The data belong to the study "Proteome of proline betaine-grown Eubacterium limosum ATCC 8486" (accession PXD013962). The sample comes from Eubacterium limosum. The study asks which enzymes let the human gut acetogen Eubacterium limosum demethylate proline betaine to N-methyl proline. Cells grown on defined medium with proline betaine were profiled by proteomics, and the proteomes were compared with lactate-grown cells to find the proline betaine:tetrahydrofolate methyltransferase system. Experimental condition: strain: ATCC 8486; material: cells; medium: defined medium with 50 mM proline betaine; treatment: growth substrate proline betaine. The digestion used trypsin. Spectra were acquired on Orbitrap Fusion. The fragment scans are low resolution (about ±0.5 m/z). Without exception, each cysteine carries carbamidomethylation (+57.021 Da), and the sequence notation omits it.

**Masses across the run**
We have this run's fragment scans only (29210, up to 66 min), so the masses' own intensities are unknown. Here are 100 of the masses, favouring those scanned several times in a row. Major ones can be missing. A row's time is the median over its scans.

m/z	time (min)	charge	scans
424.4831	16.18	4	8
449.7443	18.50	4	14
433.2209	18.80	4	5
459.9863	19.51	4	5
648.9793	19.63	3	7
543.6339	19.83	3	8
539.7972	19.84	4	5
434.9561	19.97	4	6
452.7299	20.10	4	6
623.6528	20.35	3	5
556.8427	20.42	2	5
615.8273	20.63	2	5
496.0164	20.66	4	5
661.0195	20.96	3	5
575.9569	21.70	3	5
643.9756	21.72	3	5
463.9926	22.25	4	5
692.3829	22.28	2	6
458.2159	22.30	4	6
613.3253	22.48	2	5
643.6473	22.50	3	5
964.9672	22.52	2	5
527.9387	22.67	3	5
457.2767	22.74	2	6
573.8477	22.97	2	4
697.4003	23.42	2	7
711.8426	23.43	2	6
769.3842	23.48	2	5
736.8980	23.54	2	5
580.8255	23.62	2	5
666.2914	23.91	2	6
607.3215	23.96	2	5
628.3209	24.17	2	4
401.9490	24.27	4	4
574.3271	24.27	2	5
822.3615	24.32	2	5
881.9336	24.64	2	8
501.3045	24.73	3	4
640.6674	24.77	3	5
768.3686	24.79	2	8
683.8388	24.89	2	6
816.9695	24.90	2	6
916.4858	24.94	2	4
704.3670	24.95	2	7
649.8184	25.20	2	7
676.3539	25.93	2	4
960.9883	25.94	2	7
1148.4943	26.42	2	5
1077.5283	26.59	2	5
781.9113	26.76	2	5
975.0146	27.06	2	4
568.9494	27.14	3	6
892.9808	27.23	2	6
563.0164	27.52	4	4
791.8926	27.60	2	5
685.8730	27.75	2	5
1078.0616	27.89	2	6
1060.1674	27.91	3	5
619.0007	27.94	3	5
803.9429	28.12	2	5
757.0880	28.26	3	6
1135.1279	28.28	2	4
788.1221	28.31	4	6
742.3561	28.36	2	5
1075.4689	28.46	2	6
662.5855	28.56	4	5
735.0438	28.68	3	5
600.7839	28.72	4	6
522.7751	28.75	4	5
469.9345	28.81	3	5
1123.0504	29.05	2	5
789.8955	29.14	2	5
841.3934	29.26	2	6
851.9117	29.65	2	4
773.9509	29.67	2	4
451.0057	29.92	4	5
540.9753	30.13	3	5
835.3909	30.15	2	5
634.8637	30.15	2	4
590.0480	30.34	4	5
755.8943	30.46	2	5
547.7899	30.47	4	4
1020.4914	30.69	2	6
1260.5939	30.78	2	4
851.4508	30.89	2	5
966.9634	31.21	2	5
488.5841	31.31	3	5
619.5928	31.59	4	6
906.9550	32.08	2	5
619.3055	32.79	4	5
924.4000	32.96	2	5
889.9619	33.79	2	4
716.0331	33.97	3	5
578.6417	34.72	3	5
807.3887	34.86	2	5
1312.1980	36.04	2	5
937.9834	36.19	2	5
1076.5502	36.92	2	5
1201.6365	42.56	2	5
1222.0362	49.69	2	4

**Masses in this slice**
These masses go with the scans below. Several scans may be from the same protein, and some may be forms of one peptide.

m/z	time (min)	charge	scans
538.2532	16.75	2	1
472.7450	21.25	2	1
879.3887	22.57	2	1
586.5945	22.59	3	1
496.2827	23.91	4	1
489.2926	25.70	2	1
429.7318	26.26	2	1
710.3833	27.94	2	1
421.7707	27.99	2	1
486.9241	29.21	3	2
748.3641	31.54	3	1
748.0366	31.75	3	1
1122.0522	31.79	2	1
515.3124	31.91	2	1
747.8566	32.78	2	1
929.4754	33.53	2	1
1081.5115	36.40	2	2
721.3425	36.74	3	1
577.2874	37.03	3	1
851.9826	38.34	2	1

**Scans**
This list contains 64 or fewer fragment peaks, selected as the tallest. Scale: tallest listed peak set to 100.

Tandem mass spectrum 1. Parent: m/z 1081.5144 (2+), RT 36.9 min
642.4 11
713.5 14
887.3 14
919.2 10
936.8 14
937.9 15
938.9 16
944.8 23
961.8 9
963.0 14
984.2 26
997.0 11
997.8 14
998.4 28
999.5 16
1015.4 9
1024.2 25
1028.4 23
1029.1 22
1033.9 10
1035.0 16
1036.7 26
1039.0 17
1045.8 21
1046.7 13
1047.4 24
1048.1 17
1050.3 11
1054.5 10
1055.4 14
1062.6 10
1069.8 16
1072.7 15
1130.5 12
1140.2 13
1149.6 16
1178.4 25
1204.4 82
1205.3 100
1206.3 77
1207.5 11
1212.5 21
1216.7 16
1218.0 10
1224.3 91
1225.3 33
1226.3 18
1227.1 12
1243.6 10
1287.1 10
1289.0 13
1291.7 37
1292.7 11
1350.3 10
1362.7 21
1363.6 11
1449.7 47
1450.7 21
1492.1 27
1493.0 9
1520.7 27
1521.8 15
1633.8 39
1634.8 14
Match: DKDAVLASALVCEMADYYK
Match confidence: 0.90
Interpreted peaks:
- 642.4: b(6)+
- 713.5: b(7)+
- 1024.2: y(18)++
- 1072.7: parent-H2O++
- 1178.4: y(9)+
- 1243.6: b(12)+
- 1291.7: y(10)+
- 1292.7: y(10)+ 13C
- 1362.7: y(11)+
- 1363.6: y(11)+ 13C
- 1449.7: y(12)+
- 1450.7: y(12)+ 13C
- 1520.7: y(13)+
- 1521.8: y(13)+ 13C
- 1633.8: y(14)+
- 1634.8: y(14)+ 13C

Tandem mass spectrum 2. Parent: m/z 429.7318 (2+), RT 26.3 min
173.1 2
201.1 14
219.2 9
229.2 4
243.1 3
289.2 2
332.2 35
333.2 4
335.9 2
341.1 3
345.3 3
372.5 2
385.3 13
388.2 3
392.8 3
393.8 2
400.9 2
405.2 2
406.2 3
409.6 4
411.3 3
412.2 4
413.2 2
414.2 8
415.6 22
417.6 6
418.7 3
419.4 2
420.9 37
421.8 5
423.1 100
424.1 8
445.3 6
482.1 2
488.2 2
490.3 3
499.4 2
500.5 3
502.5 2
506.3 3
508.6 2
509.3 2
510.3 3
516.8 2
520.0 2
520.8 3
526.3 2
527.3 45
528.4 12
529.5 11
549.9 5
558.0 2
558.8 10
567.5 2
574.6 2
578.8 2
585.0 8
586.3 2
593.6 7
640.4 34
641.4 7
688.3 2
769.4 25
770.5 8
Match: AVNEIIEA
Match confidence: 0.99
Interpreted peaks:
- 201.1: y(2)-H2O+
- 219.2: y(2)+
- 332.2: y(3)+
- 414.2: b(4)+
- 420.9: parent-H2O++
- 445.3: y(4)+
- 509.3: b(5)-H2O+
- 510.3: b(5)-NH3+
- 527.3: b(5)+
- 528.4: b(5)+ 13C
- 640.4: b(6)+
- 641.4: b(6)+ 13C
- 769.4: b(7)+
- 770.5: b(7)+ 13C

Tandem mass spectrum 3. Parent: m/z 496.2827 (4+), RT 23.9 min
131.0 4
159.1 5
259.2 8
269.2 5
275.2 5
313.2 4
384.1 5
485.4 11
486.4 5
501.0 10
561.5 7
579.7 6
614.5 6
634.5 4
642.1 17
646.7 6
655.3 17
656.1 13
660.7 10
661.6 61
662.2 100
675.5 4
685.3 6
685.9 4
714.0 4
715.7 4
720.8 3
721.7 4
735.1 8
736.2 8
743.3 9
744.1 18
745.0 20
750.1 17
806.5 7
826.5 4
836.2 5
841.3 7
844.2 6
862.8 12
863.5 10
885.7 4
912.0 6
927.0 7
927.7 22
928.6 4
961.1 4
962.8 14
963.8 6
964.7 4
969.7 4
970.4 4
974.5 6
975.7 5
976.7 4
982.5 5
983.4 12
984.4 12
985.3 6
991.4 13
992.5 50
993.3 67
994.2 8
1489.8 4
Match: unidentified

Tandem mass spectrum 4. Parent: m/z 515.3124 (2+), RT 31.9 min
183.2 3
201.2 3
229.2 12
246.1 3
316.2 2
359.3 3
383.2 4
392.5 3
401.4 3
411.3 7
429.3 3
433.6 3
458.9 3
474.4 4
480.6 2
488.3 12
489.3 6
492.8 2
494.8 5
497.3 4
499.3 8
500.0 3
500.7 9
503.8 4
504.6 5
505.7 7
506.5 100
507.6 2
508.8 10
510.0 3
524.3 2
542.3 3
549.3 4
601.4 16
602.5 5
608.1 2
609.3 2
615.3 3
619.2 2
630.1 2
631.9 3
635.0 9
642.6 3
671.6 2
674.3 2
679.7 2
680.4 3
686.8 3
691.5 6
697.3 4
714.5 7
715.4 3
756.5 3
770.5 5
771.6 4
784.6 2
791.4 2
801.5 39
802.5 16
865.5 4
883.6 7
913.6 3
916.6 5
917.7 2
Match: IDSLIELVK
Match confidence: 0.99
Interpreted peaks:
- 201.2: a(2)+
- 229.2: b(2)+
- 316.2: b(3)+
- 359.3: y(3)+
- 411.3: b(4)-H2O+
- 429.3: b(4)+
- 488.3: y(4)+
- 506.5: parent-H2O++
- 524.3: b(5)-H2O+
- 542.3: b(5)+
- 601.4: y(5)+
- 602.5: y(5)+ 13C
- 714.5: y(6)+
- 715.4: y(6)+ 13C
- 756.5: a(7)+
- 801.5: y(7)+
- 802.5: y(7)+ 13C
- 865.5: b(8)-H2O+
- 883.6: b(8)+
- 916.6: y(8)+
- 917.7: y(8)+ 13C

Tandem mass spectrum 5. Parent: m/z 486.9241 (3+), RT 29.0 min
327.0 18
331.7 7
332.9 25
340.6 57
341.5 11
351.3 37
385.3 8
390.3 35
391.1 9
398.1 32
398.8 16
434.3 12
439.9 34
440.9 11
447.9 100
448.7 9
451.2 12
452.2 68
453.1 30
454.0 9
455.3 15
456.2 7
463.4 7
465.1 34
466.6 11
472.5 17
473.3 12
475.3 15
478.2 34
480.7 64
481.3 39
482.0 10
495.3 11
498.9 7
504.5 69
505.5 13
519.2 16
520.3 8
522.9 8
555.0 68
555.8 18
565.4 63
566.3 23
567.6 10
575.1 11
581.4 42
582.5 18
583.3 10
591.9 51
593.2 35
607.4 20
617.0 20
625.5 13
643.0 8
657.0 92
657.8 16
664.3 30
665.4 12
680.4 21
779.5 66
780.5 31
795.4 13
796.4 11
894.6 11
Match: SHGAEVVDVLTGFK
Match confidence: 0.99
Interpreted peaks:
- 331.7: b(7)-H2O++
- 340.6: b(7)++
- 351.3: y(3)+
- 390.3: y(7)++
- 398.1: b(8)++
- 434.3: y(4)-H2O+
- 439.9: y(8)++
- 447.9: b(9)++
- 452.2: y(4)+
- 481.3: parent-H2O+++
- 504.5: b(10)++
- 555.0: b(11)++
- 565.4: y(5)+
- 566.3: y(5)+ 13C
- 581.4: b(6)+
- 582.5: b(6)+ 13C
- 657.0: b(13)++
- 664.3: y(6)+
- 665.4: y(6)+ 13C
- 680.4: b(7)+
- 779.5: y(7)+
- 780.5: y(7)+ 13C
- 795.4: b(8)+
- 894.6: b(9)+

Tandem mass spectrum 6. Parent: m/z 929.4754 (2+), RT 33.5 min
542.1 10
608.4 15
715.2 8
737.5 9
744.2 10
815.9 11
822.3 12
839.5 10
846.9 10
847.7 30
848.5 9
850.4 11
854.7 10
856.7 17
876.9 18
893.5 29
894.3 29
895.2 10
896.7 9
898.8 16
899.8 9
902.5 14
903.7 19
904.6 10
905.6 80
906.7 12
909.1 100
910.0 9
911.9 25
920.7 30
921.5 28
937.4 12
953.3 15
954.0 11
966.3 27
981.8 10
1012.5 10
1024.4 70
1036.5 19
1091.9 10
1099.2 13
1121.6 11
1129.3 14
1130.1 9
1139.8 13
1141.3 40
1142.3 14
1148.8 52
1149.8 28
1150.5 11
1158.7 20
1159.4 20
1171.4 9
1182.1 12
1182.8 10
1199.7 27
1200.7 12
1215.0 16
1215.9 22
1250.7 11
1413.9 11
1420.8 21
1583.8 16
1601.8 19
Match: KQGMTLYDALEGLYQK
Match confidence: 0.99
Interpreted peaks:
- 608.4: y(5)+
- 737.5: y(6)+
- 822.3: b(7)+
- 850.4: y(7)+
- 856.7: b(15)++ or y(15)-H2O++
- 920.7: parent-H2O++
- 921.5: y(8)+
- 937.4: b(8)+
- 1036.5: y(9)+
- 1121.6: b(10)+
- 1199.7: y(10)+
- 1200.7: y(10)+ 13C
- 1250.7: b(11)+
- 1413.9: y(12)+
- 1420.8: b(13)+
- 1583.8: b(14)+
- 1601.8: y(14)+

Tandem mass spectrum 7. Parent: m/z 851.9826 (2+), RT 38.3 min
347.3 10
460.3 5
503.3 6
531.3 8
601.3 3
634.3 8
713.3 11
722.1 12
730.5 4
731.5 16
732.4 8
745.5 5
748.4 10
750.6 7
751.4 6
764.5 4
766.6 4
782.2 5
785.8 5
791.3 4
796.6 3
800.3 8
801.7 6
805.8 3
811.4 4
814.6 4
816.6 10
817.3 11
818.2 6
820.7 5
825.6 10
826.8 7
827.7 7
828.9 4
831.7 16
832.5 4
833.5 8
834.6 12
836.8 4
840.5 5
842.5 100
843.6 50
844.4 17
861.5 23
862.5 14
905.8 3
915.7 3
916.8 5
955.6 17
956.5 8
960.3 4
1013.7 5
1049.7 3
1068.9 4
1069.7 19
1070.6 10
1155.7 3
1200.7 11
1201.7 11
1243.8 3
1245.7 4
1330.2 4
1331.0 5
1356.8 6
Match: IFLEMNIPLTALTAR
Match confidence: 0.99
Interpreted peaks:
- 347.3: y(3)+
- 460.3: y(4)+
- 503.3: b(4)+
- 531.3: y(5)+
- 634.3: b(5)+
- 722.1: y(13)++
- 730.5: b(6)-H2O+
- 731.5: b(6)-NH3+
- 732.4: b(6)-NH3+ 13C
- 745.5: y(7)+
- 748.4: b(6)+
- 833.5: a(7)+
- 842.5: y(8)+
- 861.5: b(7)+
- 862.5: b(7)+ 13C
- 955.6: y(9)+
- 956.5: y(9)+ 13C
- 1069.7: y(10)+
- 1070.6: y(10)+ 13C
- 1155.7: b(10)-NH3+
- 1200.7: y(11)+
- 1243.8: b(11)+
- 1356.8: b(12)+

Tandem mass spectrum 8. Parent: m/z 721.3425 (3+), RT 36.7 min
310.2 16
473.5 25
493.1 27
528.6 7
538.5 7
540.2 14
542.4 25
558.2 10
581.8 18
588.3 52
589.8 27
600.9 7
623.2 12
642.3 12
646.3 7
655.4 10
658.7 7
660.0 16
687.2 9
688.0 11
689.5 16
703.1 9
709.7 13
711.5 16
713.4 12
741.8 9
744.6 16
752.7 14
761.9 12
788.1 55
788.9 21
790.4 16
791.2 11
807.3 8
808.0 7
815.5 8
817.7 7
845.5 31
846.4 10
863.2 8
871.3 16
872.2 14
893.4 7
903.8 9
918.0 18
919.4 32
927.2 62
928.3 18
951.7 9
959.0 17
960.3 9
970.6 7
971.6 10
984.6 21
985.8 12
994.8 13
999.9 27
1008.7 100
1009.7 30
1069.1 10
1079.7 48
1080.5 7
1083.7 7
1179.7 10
Match: DKDAVLASALVCEMADYYK
Match confidence: 0.99
Interpreted peaks:
- 310.2: y(2)+
- 493.1: b(10)++
- 540.2: y(8)++
- 542.4: b(11)++
- 588.3: y(4)+
- 589.8: y(9)++
- 642.3: b(6)+ or y(5)-NH3+
- 646.3: y(10)++
- 687.2: b(13)++
- 713.4: b(7)+
- 788.1: b(15)++
- 790.4: y(6)+
- 817.7: y(14)++
- 845.5: b(16)++
- 893.4: y(16)-H2O++
- 918.0: b(17)-H2O++
- 919.4: y(7)+
- 927.2: b(17)++
- 960.3: y(17)++
- 984.6: b(10)+
- 1008.7: b(18)++
- 1079.7: y(8)+
- 1080.5: y(8)+ 13C
- 1083.7: b(11)+

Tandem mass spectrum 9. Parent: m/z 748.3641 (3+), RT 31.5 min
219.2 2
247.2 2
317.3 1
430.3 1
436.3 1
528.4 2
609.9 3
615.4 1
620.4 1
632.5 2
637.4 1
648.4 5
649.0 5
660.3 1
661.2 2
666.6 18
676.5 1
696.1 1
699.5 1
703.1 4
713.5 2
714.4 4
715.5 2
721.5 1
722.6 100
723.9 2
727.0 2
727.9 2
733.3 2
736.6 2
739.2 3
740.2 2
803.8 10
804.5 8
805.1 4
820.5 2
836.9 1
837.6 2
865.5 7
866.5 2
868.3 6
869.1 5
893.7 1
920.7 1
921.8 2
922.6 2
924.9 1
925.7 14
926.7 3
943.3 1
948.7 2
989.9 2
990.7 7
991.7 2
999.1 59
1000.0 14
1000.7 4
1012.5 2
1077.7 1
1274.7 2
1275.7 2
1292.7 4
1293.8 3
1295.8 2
Match: FVFNEN(deam)SWYALRPSGTEPK
Match confidence: 0.75
Interpreted peaks:
- 247.2: b(2)+
- 528.4: y(10)++
- 609.9: y(11)++
- 666.6: y(17)+++
- 703.1: y(12)++
- 803.8: y(14)++
- 868.3: y(15)++
- 925.7: y(16)++
- 999.1: y(17)++
- 1000.7: b(17)++

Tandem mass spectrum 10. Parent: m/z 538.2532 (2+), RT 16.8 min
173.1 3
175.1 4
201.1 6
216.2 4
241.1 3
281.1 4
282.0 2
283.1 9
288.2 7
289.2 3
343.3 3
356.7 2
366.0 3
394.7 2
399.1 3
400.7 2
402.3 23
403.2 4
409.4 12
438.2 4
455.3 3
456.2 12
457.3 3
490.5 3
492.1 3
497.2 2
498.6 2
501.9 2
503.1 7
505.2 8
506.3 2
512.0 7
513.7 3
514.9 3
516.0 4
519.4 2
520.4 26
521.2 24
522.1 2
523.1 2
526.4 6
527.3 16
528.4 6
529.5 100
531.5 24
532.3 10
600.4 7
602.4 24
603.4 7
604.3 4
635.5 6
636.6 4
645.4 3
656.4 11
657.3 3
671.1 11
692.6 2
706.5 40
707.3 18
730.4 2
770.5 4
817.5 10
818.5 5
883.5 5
Match: EESQAENLR
Match confidence: 0.98
Interpreted peaks:
- 175.1: y(1)+
- 241.1: b(2)-H2O+
- 288.2: y(2)+
- 402.3: y(3)+
- 403.2: y(3)+ 13C
- 409.4: y(7)++
- 456.2: b(4)-H2O+
- 527.3: b(5)-H2O+
- 529.5: parent-H2O++
- 531.5: y(4)+
- 532.3: y(4)+ 13C
- 602.4: y(5)+
- 603.4: y(5)+ 13C
- 656.4: b(6)-H2O+
- 730.4: y(6)+
- 817.5: y(7)+
- 818.5: y(7)+ 13C
- 883.5: b(8)-H2O+

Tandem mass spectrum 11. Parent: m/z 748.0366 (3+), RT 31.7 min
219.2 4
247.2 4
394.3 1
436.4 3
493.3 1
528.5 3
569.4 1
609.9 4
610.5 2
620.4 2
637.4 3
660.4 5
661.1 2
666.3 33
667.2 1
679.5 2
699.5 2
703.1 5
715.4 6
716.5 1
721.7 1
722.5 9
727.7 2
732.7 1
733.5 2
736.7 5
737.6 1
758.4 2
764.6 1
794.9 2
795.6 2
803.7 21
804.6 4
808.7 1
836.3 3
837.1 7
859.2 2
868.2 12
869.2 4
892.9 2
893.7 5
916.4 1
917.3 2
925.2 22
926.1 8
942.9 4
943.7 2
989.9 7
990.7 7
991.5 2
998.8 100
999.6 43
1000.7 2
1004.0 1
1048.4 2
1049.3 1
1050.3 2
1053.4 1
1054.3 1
Match: FVFNENSWYALRPSGTEPK
Match confidence: 0.99
Interpreted peaks:
- 219.2: a(2)+
- 247.2: b(2)+
- 436.4: y(8)++
- 528.5: y(10)++
- 609.9: y(11)++
- 637.4: b(5)+
- 666.3: y(17)+++
- 703.1: y(12)++
- 715.4: y(7)+
- 716.5: y(7)+ 13C
- 733.5: b(6)-H2O+
- 803.7: y(14)++
- 868.2: y(15)++
- 925.2: y(16)++
- 998.8: y(17)++

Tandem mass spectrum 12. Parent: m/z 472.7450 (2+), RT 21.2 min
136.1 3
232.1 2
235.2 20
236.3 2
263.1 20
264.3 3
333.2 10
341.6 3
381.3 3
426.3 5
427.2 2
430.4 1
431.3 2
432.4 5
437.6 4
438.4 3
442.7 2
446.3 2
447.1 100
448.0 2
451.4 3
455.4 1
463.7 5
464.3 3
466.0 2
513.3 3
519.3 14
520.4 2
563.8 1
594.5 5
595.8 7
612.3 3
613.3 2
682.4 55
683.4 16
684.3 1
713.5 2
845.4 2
Match: VYYSVTGR
Match confidence: 0.99
Interpreted peaks:
- 136.1: immonium Y
- 232.1: y(2)+
- 235.2: a(2)+
- 263.1: b(2)+
- 333.2: y(3)+
- 426.3: b(3)+
- 427.2: b(3)+ 13C
- 432.4: y(4)+
- 463.7: parent-H2O++
- 513.3: b(4)+
- 519.3: y(5)+
- 520.4: y(5)+ 13C
- 594.5: b(5)-H2O+
- 612.3: b(5)+
- 613.3: b(5)+ 13C
- 682.4: y(6)+
- 683.4: y(6)+ 13C
- 713.5: b(6)+

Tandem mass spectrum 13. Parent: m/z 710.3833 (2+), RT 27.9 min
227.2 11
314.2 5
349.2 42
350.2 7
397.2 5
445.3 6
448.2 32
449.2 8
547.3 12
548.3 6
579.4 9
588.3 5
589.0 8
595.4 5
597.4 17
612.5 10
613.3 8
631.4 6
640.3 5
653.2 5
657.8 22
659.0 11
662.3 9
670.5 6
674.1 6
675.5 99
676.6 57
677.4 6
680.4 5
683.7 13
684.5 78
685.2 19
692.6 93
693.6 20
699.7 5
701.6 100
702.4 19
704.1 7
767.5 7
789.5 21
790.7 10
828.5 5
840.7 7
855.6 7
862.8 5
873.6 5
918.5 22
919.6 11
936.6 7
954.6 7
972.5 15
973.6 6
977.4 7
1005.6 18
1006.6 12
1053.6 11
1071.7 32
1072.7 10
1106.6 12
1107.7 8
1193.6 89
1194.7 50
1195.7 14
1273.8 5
Match: LLSTSELEVVSDK
Match confidence: 0.99
Interpreted peaks:
- 227.2: b(2)+
- 314.2: b(3)+
- 349.2: y(3)+
- 350.2: y(3)+ 13C
- 397.2: b(4)-H2O+
- 448.2: y(4)+
- 449.2: y(4)+ 13C
- 547.3: y(5)+
- 588.3: y(11)-H2O++
- 597.4: y(11)++
- 631.4: b(6)+
- 701.6: parent-H2O++
- 789.5: y(7)+
- 790.7: y(7)+ 13C
- 855.6: b(8)-H2O+
- 873.6: b(8)+
- 918.5: y(8)+
- 919.6: y(8)+ 13C
- 954.6: b(9)-H2O+
- 972.5: b(9)+
- 973.6: b(9)+ 13C
- 1005.6: y(9)+
- 1006.6: y(9)+ 13C
- 1053.6: b(10)-H2O+
- 1071.7: b(10)+
- 1072.7: b(10)+ 13C
- 1106.6: y(10)+
- 1107.7: y(10)+ 13C
- 1193.6: y(11)+
- 1194.7: y(11)+ 13C
- 1273.8: b(12)+

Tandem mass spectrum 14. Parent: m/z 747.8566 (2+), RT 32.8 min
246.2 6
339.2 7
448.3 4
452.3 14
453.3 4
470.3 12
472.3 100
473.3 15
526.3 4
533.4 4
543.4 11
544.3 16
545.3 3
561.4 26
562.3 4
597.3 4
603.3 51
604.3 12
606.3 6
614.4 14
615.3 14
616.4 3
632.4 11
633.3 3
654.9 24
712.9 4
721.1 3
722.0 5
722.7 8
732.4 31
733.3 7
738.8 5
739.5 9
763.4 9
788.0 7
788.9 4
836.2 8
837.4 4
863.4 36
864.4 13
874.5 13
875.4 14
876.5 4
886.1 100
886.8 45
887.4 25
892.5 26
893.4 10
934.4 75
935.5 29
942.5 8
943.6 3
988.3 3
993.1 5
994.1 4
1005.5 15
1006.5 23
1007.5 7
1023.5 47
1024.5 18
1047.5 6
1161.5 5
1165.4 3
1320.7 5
Match: SVFNIAMEMPEAR
Match confidence: 0.99
Interpreted peaks:
- 246.2: y(2)+
- 448.3: b(4)+
- 472.3: y(4)+
- 473.3: y(4)+ 13C
- 533.4: a(5)+
- 543.4: b(5)-H2O+
- 544.3: b(5)-NH3+
- 545.3: b(5)-NH3+ 13C
- 561.4: b(5)+
- 562.3: b(5)+ 13C
- 603.3: y(5)+
- 604.3: y(5)+ 13C
- 614.4: b(6)-H2O+
- 632.4: b(6)+
- 633.3: b(6)+ 13C
- 654.9: y(11)++
- 732.4: y(6)+
- 733.3: y(6)+ 13C
- 763.4: b(7)+
- 863.4: y(7)+
- 864.4: y(7)+ 13C
- 874.5: b(8)-H2O+
- 875.4: b(8)-NH3+
- 876.5: b(8)-NH3+ 13C
- 892.5: b(8)+
- 893.4: b(8)+ 13C
- 934.4: y(8)+
- 935.5: y(8)+ 13C
- 1005.5: b(9)-H2O+
- 1006.5: b(9)-NH3+
- 1007.5: b(9)-NH3+ 13C
- 1023.5: b(9)+
- 1024.5: b(9)+ 13C
- 1047.5: y(9)+
- 1161.5: y(10)+
- 1320.7: b(12)+

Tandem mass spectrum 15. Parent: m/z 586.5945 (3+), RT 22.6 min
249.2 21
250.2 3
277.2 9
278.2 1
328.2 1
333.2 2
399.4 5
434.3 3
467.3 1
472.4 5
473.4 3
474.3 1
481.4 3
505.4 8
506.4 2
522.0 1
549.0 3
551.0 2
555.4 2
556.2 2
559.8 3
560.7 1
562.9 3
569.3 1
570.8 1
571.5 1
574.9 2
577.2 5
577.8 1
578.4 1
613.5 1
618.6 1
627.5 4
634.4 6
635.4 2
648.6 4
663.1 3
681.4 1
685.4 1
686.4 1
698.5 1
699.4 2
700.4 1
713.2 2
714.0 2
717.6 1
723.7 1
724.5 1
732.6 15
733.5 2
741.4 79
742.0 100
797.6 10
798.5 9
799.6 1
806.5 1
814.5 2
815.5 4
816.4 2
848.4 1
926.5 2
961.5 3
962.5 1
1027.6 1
Match: YIGEHMTEYEATGEK
Match confidence: 0.99
Interpreted peaks:
- 249.2: a(2)+
- 277.2: b(2)+
- 399.4: y(7)++
- 434.3: y(4)+
- 472.4: b(8)-H2O++
- 481.4: b(8)++
- 505.4: y(5)+
- 506.4: y(5)+ 13C
- 562.9: b(9)++
- 627.5: b(10)++
- 634.4: y(6)+
- 635.4: y(6)+ 13C
- 648.6: y(11)++
- 663.1: b(11)++
- 732.6: y(13)-H2O++
- 741.4: y(13)++
- 742.0: b(13)++
- 797.6: b(14)-H2O++ or y(14)++
- 961.5: b(8)+
- 962.5: b(8)+ 13C

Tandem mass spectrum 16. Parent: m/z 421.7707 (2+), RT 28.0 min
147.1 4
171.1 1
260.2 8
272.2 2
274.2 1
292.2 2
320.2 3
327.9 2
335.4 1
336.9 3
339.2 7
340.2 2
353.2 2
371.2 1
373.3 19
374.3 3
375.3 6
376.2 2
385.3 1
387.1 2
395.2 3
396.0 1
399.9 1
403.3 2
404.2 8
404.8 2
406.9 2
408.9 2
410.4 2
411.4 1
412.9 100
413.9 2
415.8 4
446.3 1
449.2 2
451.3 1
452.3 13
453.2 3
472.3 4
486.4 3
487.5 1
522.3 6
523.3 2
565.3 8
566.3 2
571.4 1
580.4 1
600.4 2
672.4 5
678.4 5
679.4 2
Match: ELNLLIK
Match confidence: 0.95
Interpreted peaks:
- 147.1: y(1)+
- 260.2: y(2)+
- 339.2: b(3)-H2O+
- 373.3: y(3)+
- 374.3: y(3)+ 13C
- 412.9: parent-H2O++
- 452.3: b(4)-H2O+
- 486.4: y(4)+
- 487.5: y(4)+ 13C
- 565.3: b(5)-H2O+
- 600.4: y(5)+
- 678.4: b(6)-H2O+

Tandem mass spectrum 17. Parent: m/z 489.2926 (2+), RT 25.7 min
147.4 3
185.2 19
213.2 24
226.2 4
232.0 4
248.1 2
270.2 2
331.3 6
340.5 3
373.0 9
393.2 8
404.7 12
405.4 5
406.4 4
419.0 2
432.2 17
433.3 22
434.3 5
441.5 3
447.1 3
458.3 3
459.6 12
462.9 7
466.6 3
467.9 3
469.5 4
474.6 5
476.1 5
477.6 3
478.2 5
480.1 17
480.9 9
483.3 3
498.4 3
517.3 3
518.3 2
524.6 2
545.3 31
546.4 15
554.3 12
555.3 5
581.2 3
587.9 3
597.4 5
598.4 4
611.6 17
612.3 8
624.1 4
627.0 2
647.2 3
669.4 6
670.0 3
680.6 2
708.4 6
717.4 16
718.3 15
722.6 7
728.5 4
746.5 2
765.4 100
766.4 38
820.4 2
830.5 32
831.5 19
Match: IVGYITVGR
Match confidence: 0.99
Interpreted peaks:
- 185.2: a(2)+
- 213.2: b(2)+
- 270.2: b(3)+
- 331.3: y(3)+
- 432.2: y(4)+
- 433.3: b(4)+
- 434.3: b(4)+ 13C
- 480.1: parent-H2O++
- 545.3: y(5)+
- 546.4: b(5)+
- 708.4: y(6)+
- 728.5: b(7)-H2O+
- 746.5: b(7)+
- 765.4: y(7)+
- 766.4: y(7)+ 13C

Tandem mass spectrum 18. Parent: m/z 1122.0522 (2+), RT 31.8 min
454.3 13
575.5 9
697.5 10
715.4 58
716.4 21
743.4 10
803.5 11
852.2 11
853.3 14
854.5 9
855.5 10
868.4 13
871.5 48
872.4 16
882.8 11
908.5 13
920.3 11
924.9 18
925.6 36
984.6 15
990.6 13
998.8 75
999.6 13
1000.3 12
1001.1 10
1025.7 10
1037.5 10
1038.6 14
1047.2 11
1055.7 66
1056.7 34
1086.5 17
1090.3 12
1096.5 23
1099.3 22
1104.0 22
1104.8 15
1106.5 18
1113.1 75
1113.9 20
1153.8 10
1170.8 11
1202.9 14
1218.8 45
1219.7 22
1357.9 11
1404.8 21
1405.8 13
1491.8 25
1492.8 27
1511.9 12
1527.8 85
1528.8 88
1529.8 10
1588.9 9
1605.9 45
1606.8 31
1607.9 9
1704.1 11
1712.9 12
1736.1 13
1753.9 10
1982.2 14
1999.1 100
Match: FVFNENSWYALRPSGTEPK selected as M+1
Match confidence: 0.98
Interpreted peaks:
- 697.5: y(7)-H2O+
- 715.4: y(7)+
- 716.4: y(7)+ 13C
- 803.5: y(14)++
- 854.5: y(8)-NH3+
- 871.5: y(8)+
- 872.4: y(8)+ 13C
- 984.6: y(9)+
- 998.8: y(17)++
- 1038.6: y(10)-NH3+
- 1055.7: y(10)+
- 1056.7: y(10)+ 13C
- 1218.8: y(11)+
- 1219.7: y(11)+ 13C
- 1404.8: y(12)+
- 1405.8: y(12)+ 13C
- 1491.8: y(13)+
- 1492.8: y(13)+ 13C
- 1527.8: b(12)+
- 1528.8: b(12)+ 13C
- 1588.9: y(14)-NH3+
- 1605.9: y(14)+
- 1606.8: y(14)+ 13C
- 1999.1: b(17)+

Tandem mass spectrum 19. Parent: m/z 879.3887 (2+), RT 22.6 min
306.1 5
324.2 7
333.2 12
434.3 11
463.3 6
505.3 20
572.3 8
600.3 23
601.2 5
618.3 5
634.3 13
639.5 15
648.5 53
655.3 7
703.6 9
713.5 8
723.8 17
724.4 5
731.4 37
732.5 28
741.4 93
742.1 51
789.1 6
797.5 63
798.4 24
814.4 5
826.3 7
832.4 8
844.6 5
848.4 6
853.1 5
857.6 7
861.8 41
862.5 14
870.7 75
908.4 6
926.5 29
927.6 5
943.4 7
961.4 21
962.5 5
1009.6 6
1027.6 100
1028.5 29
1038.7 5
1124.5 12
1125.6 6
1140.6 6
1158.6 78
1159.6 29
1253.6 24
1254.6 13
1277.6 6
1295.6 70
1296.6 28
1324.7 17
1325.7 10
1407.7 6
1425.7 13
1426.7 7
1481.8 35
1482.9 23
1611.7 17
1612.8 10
The same neutral mass as scan 15, at another charge and at about the same time. The peaks in common include that scan's b(8)+, b(13)++, y(4)+, y(5)+, y(6)+, y(11)++ and y(13)++.
Match: YIGEHMTEYEATGEK
Match confidence: 0.99
Interpreted peaks:
- 333.2: y(3)+
- 434.3: y(4)+
- 463.3: b(4)+
- 505.3: y(5)+
- 572.3: a(5)+
- 600.3: b(5)+
- 601.2: b(5)+ 13C
- 634.3: y(6)+
- 639.5: y(11)-H2O++
- 648.5: y(11)++
- 731.4: b(6)+
- 741.4: y(13)++
- 742.1: b(13)++
- 789.1: y(14)-H2O++
- 797.5: y(7)+
- 798.4: y(7)+ 13C
- 814.4: b(7)-H2O+
- 832.4: b(7)+
- 870.7: parent-H2O++
- 908.4: y(8)-H2O+
- 926.5: y(8)+
- 927.6: y(8)+ 13C
- 943.4: b(8)-H2O+
- 961.4: b(8)+
- 962.5: b(8)+ 13C
- 1009.6: y(9)-H2O+
- 1027.6: y(9)+
- 1028.5: y(9)+ 13C
- 1124.5: b(9)+
- 1125.6: b(9)+ 13C
- 1140.6: y(10)-H2O+
- 1158.6: y(10)+
- 1159.6: y(10)+ 13C
- 1253.6: b(10)+
- 1254.6: b(10)+ 13C
- 1277.6: y(11)-H2O+
- 1295.6: y(11)+
- 1296.6: y(11)+ 13C
- 1324.7: b(11)+
- 1325.7: b(11)+ 13C
- 1425.7: b(12)+
- 1426.7: b(12)+ 13C
- 1481.8: y(13)+
- 1482.9: y(13)+ 13C
- 1611.7: b(14)+
- 1612.8: b(14)+ 13C

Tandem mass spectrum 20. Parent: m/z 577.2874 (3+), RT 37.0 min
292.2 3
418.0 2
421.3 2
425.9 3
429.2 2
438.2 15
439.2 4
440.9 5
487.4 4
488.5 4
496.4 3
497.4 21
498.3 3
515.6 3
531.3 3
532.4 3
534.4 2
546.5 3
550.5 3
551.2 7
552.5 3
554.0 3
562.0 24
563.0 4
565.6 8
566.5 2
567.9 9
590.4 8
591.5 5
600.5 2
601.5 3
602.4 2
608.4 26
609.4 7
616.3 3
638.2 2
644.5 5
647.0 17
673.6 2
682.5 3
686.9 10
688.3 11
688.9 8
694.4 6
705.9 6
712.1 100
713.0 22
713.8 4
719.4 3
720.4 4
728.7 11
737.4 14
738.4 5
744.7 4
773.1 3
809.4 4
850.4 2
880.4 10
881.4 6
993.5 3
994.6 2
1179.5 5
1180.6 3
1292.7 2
Against scan 6, the neutral mass is about 128.10 Da lighter. The peaks in common include scan 6's y(5)+, y(6)+ and y(7)+. Moved by the same mass: scan 6's b(7)+ to 694.4 (b(6)+ here), b(8)+ to 809.4 (b(7)+ here), b(10)+ to 993.5 (b(9)+ here), b(13)+ to 1292.7 (b(12)+ here).
Match: QGMTLYDALEGLYQK
Match confidence: 0.99
Interpreted peaks:
- 425.9: y(7)++
- 438.2: y(3)+
- 439.2: y(3)+ 13C
- 440.9: b(8)++
- 497.4: b(9)++
- 531.3: b(5)+
- 562.0: b(10)++
- 600.5: y(10)++
- 608.4: y(5)+
- 609.4: y(5)+ 13C
- 647.0: b(12)++
- 694.4: b(6)+
- 728.7: b(13)++
- 737.4: y(6)+
- 738.4: y(6)+ 13C
- 773.1: y(13)++
- 809.4: b(7)+
- 850.4: y(7)+
- 880.4: b(8)+
- 881.4: b(8)+ 13C
- 993.5: b(9)+
- 1179.5: b(11)+
- 1180.6: b(11)+ 13C
- 1292.7: b(12)+

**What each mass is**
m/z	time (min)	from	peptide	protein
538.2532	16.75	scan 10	EESQAENLR	GTP diphosphokinase (A0AAC9W372)
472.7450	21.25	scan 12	VYYSVTGR	Phosphoglucomutase (A0AAC9W2L6)
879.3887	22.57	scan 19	YIGEHMTEYEATGEK	Phosphoglucomutase (A0AAC9W2L6)
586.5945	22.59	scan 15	YIGEHMTEYEATGEK	Phosphoglucomutase (A0AAC9W2L6)
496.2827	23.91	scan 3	unknown	-
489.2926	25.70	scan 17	IVGYITVGR	GTP diphosphokinase (A0AAC9W372)
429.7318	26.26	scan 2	AVNEIIEA	Phosphoglucomutase (A0AAC9W2L6)
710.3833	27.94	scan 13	LLSTSELEVVSDK	GTP diphosphokinase (A0AAC9W372)
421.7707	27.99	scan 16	ELNLLIK	GTP diphosphokinase (A0AAC9W372)
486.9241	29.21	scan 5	SHGAEVVDVLTGFK	Phosphoglucomutase (A0AAC9W2L6)
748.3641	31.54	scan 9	FVFNEN(deam)SWYALRPSGTEPK (uncertain)	Phosphoglucomutase (A0AAC9W2L6), if the peptide is right
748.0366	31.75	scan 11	FVFNENSWYALRPSGTEPK	Phosphoglucomutase (A0AAC9W2L6)
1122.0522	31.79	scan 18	FVFNENSWYALRPSGTEPK selected as M+1	Phosphoglucomutase (A0AAC9W2L6)
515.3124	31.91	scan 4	IDSLIELVK	GTP diphosphokinase (A0AAC9W372)
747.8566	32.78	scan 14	SVFNIAMEMPEAR	Phosphoglucomutase (A0AAC9W2L6)
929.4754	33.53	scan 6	KQGMTLYDALEGLYQK	Phosphoglucomutase (A0AAC9W2L6)
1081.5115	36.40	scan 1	DKDAVLASALVCEMADYYK	Phosphoglucomutase (A0AAC9W2L6)
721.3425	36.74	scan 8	DKDAVLASALVCEMADYYK	Phosphoglucomutase (A0AAC9W2L6)
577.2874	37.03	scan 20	QGMTLYDALEGLYQK	Phosphoglucomutase (A0AAC9W2L6)
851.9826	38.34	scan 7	IFLEMNIPLTALTAR	GTP diphosphokinase (A0AAC9W372)

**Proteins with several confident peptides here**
- Scans 1, 2, 5, 6, 8, 11, 12, 14, 15, 18, 19 and 20: 9 peptides of Phosphoglucomutase (B2M23_05965, A0AAC9W2L6). These scans cover residues 278-290, 361-389, 409-443, 517-535, 538-545 and 560-567 of its 567 residues. Scan 9 may belong here too.
- Scans 4, 7, 10, 13, 16 and 17: 6 peptides of GTP diphosphokinase (B2M23_08820, A0AAC9W372). These scans cover residues 10-18, 118-126, 514-526, 607-615, 671-685 and 705-711 of its 725 residues.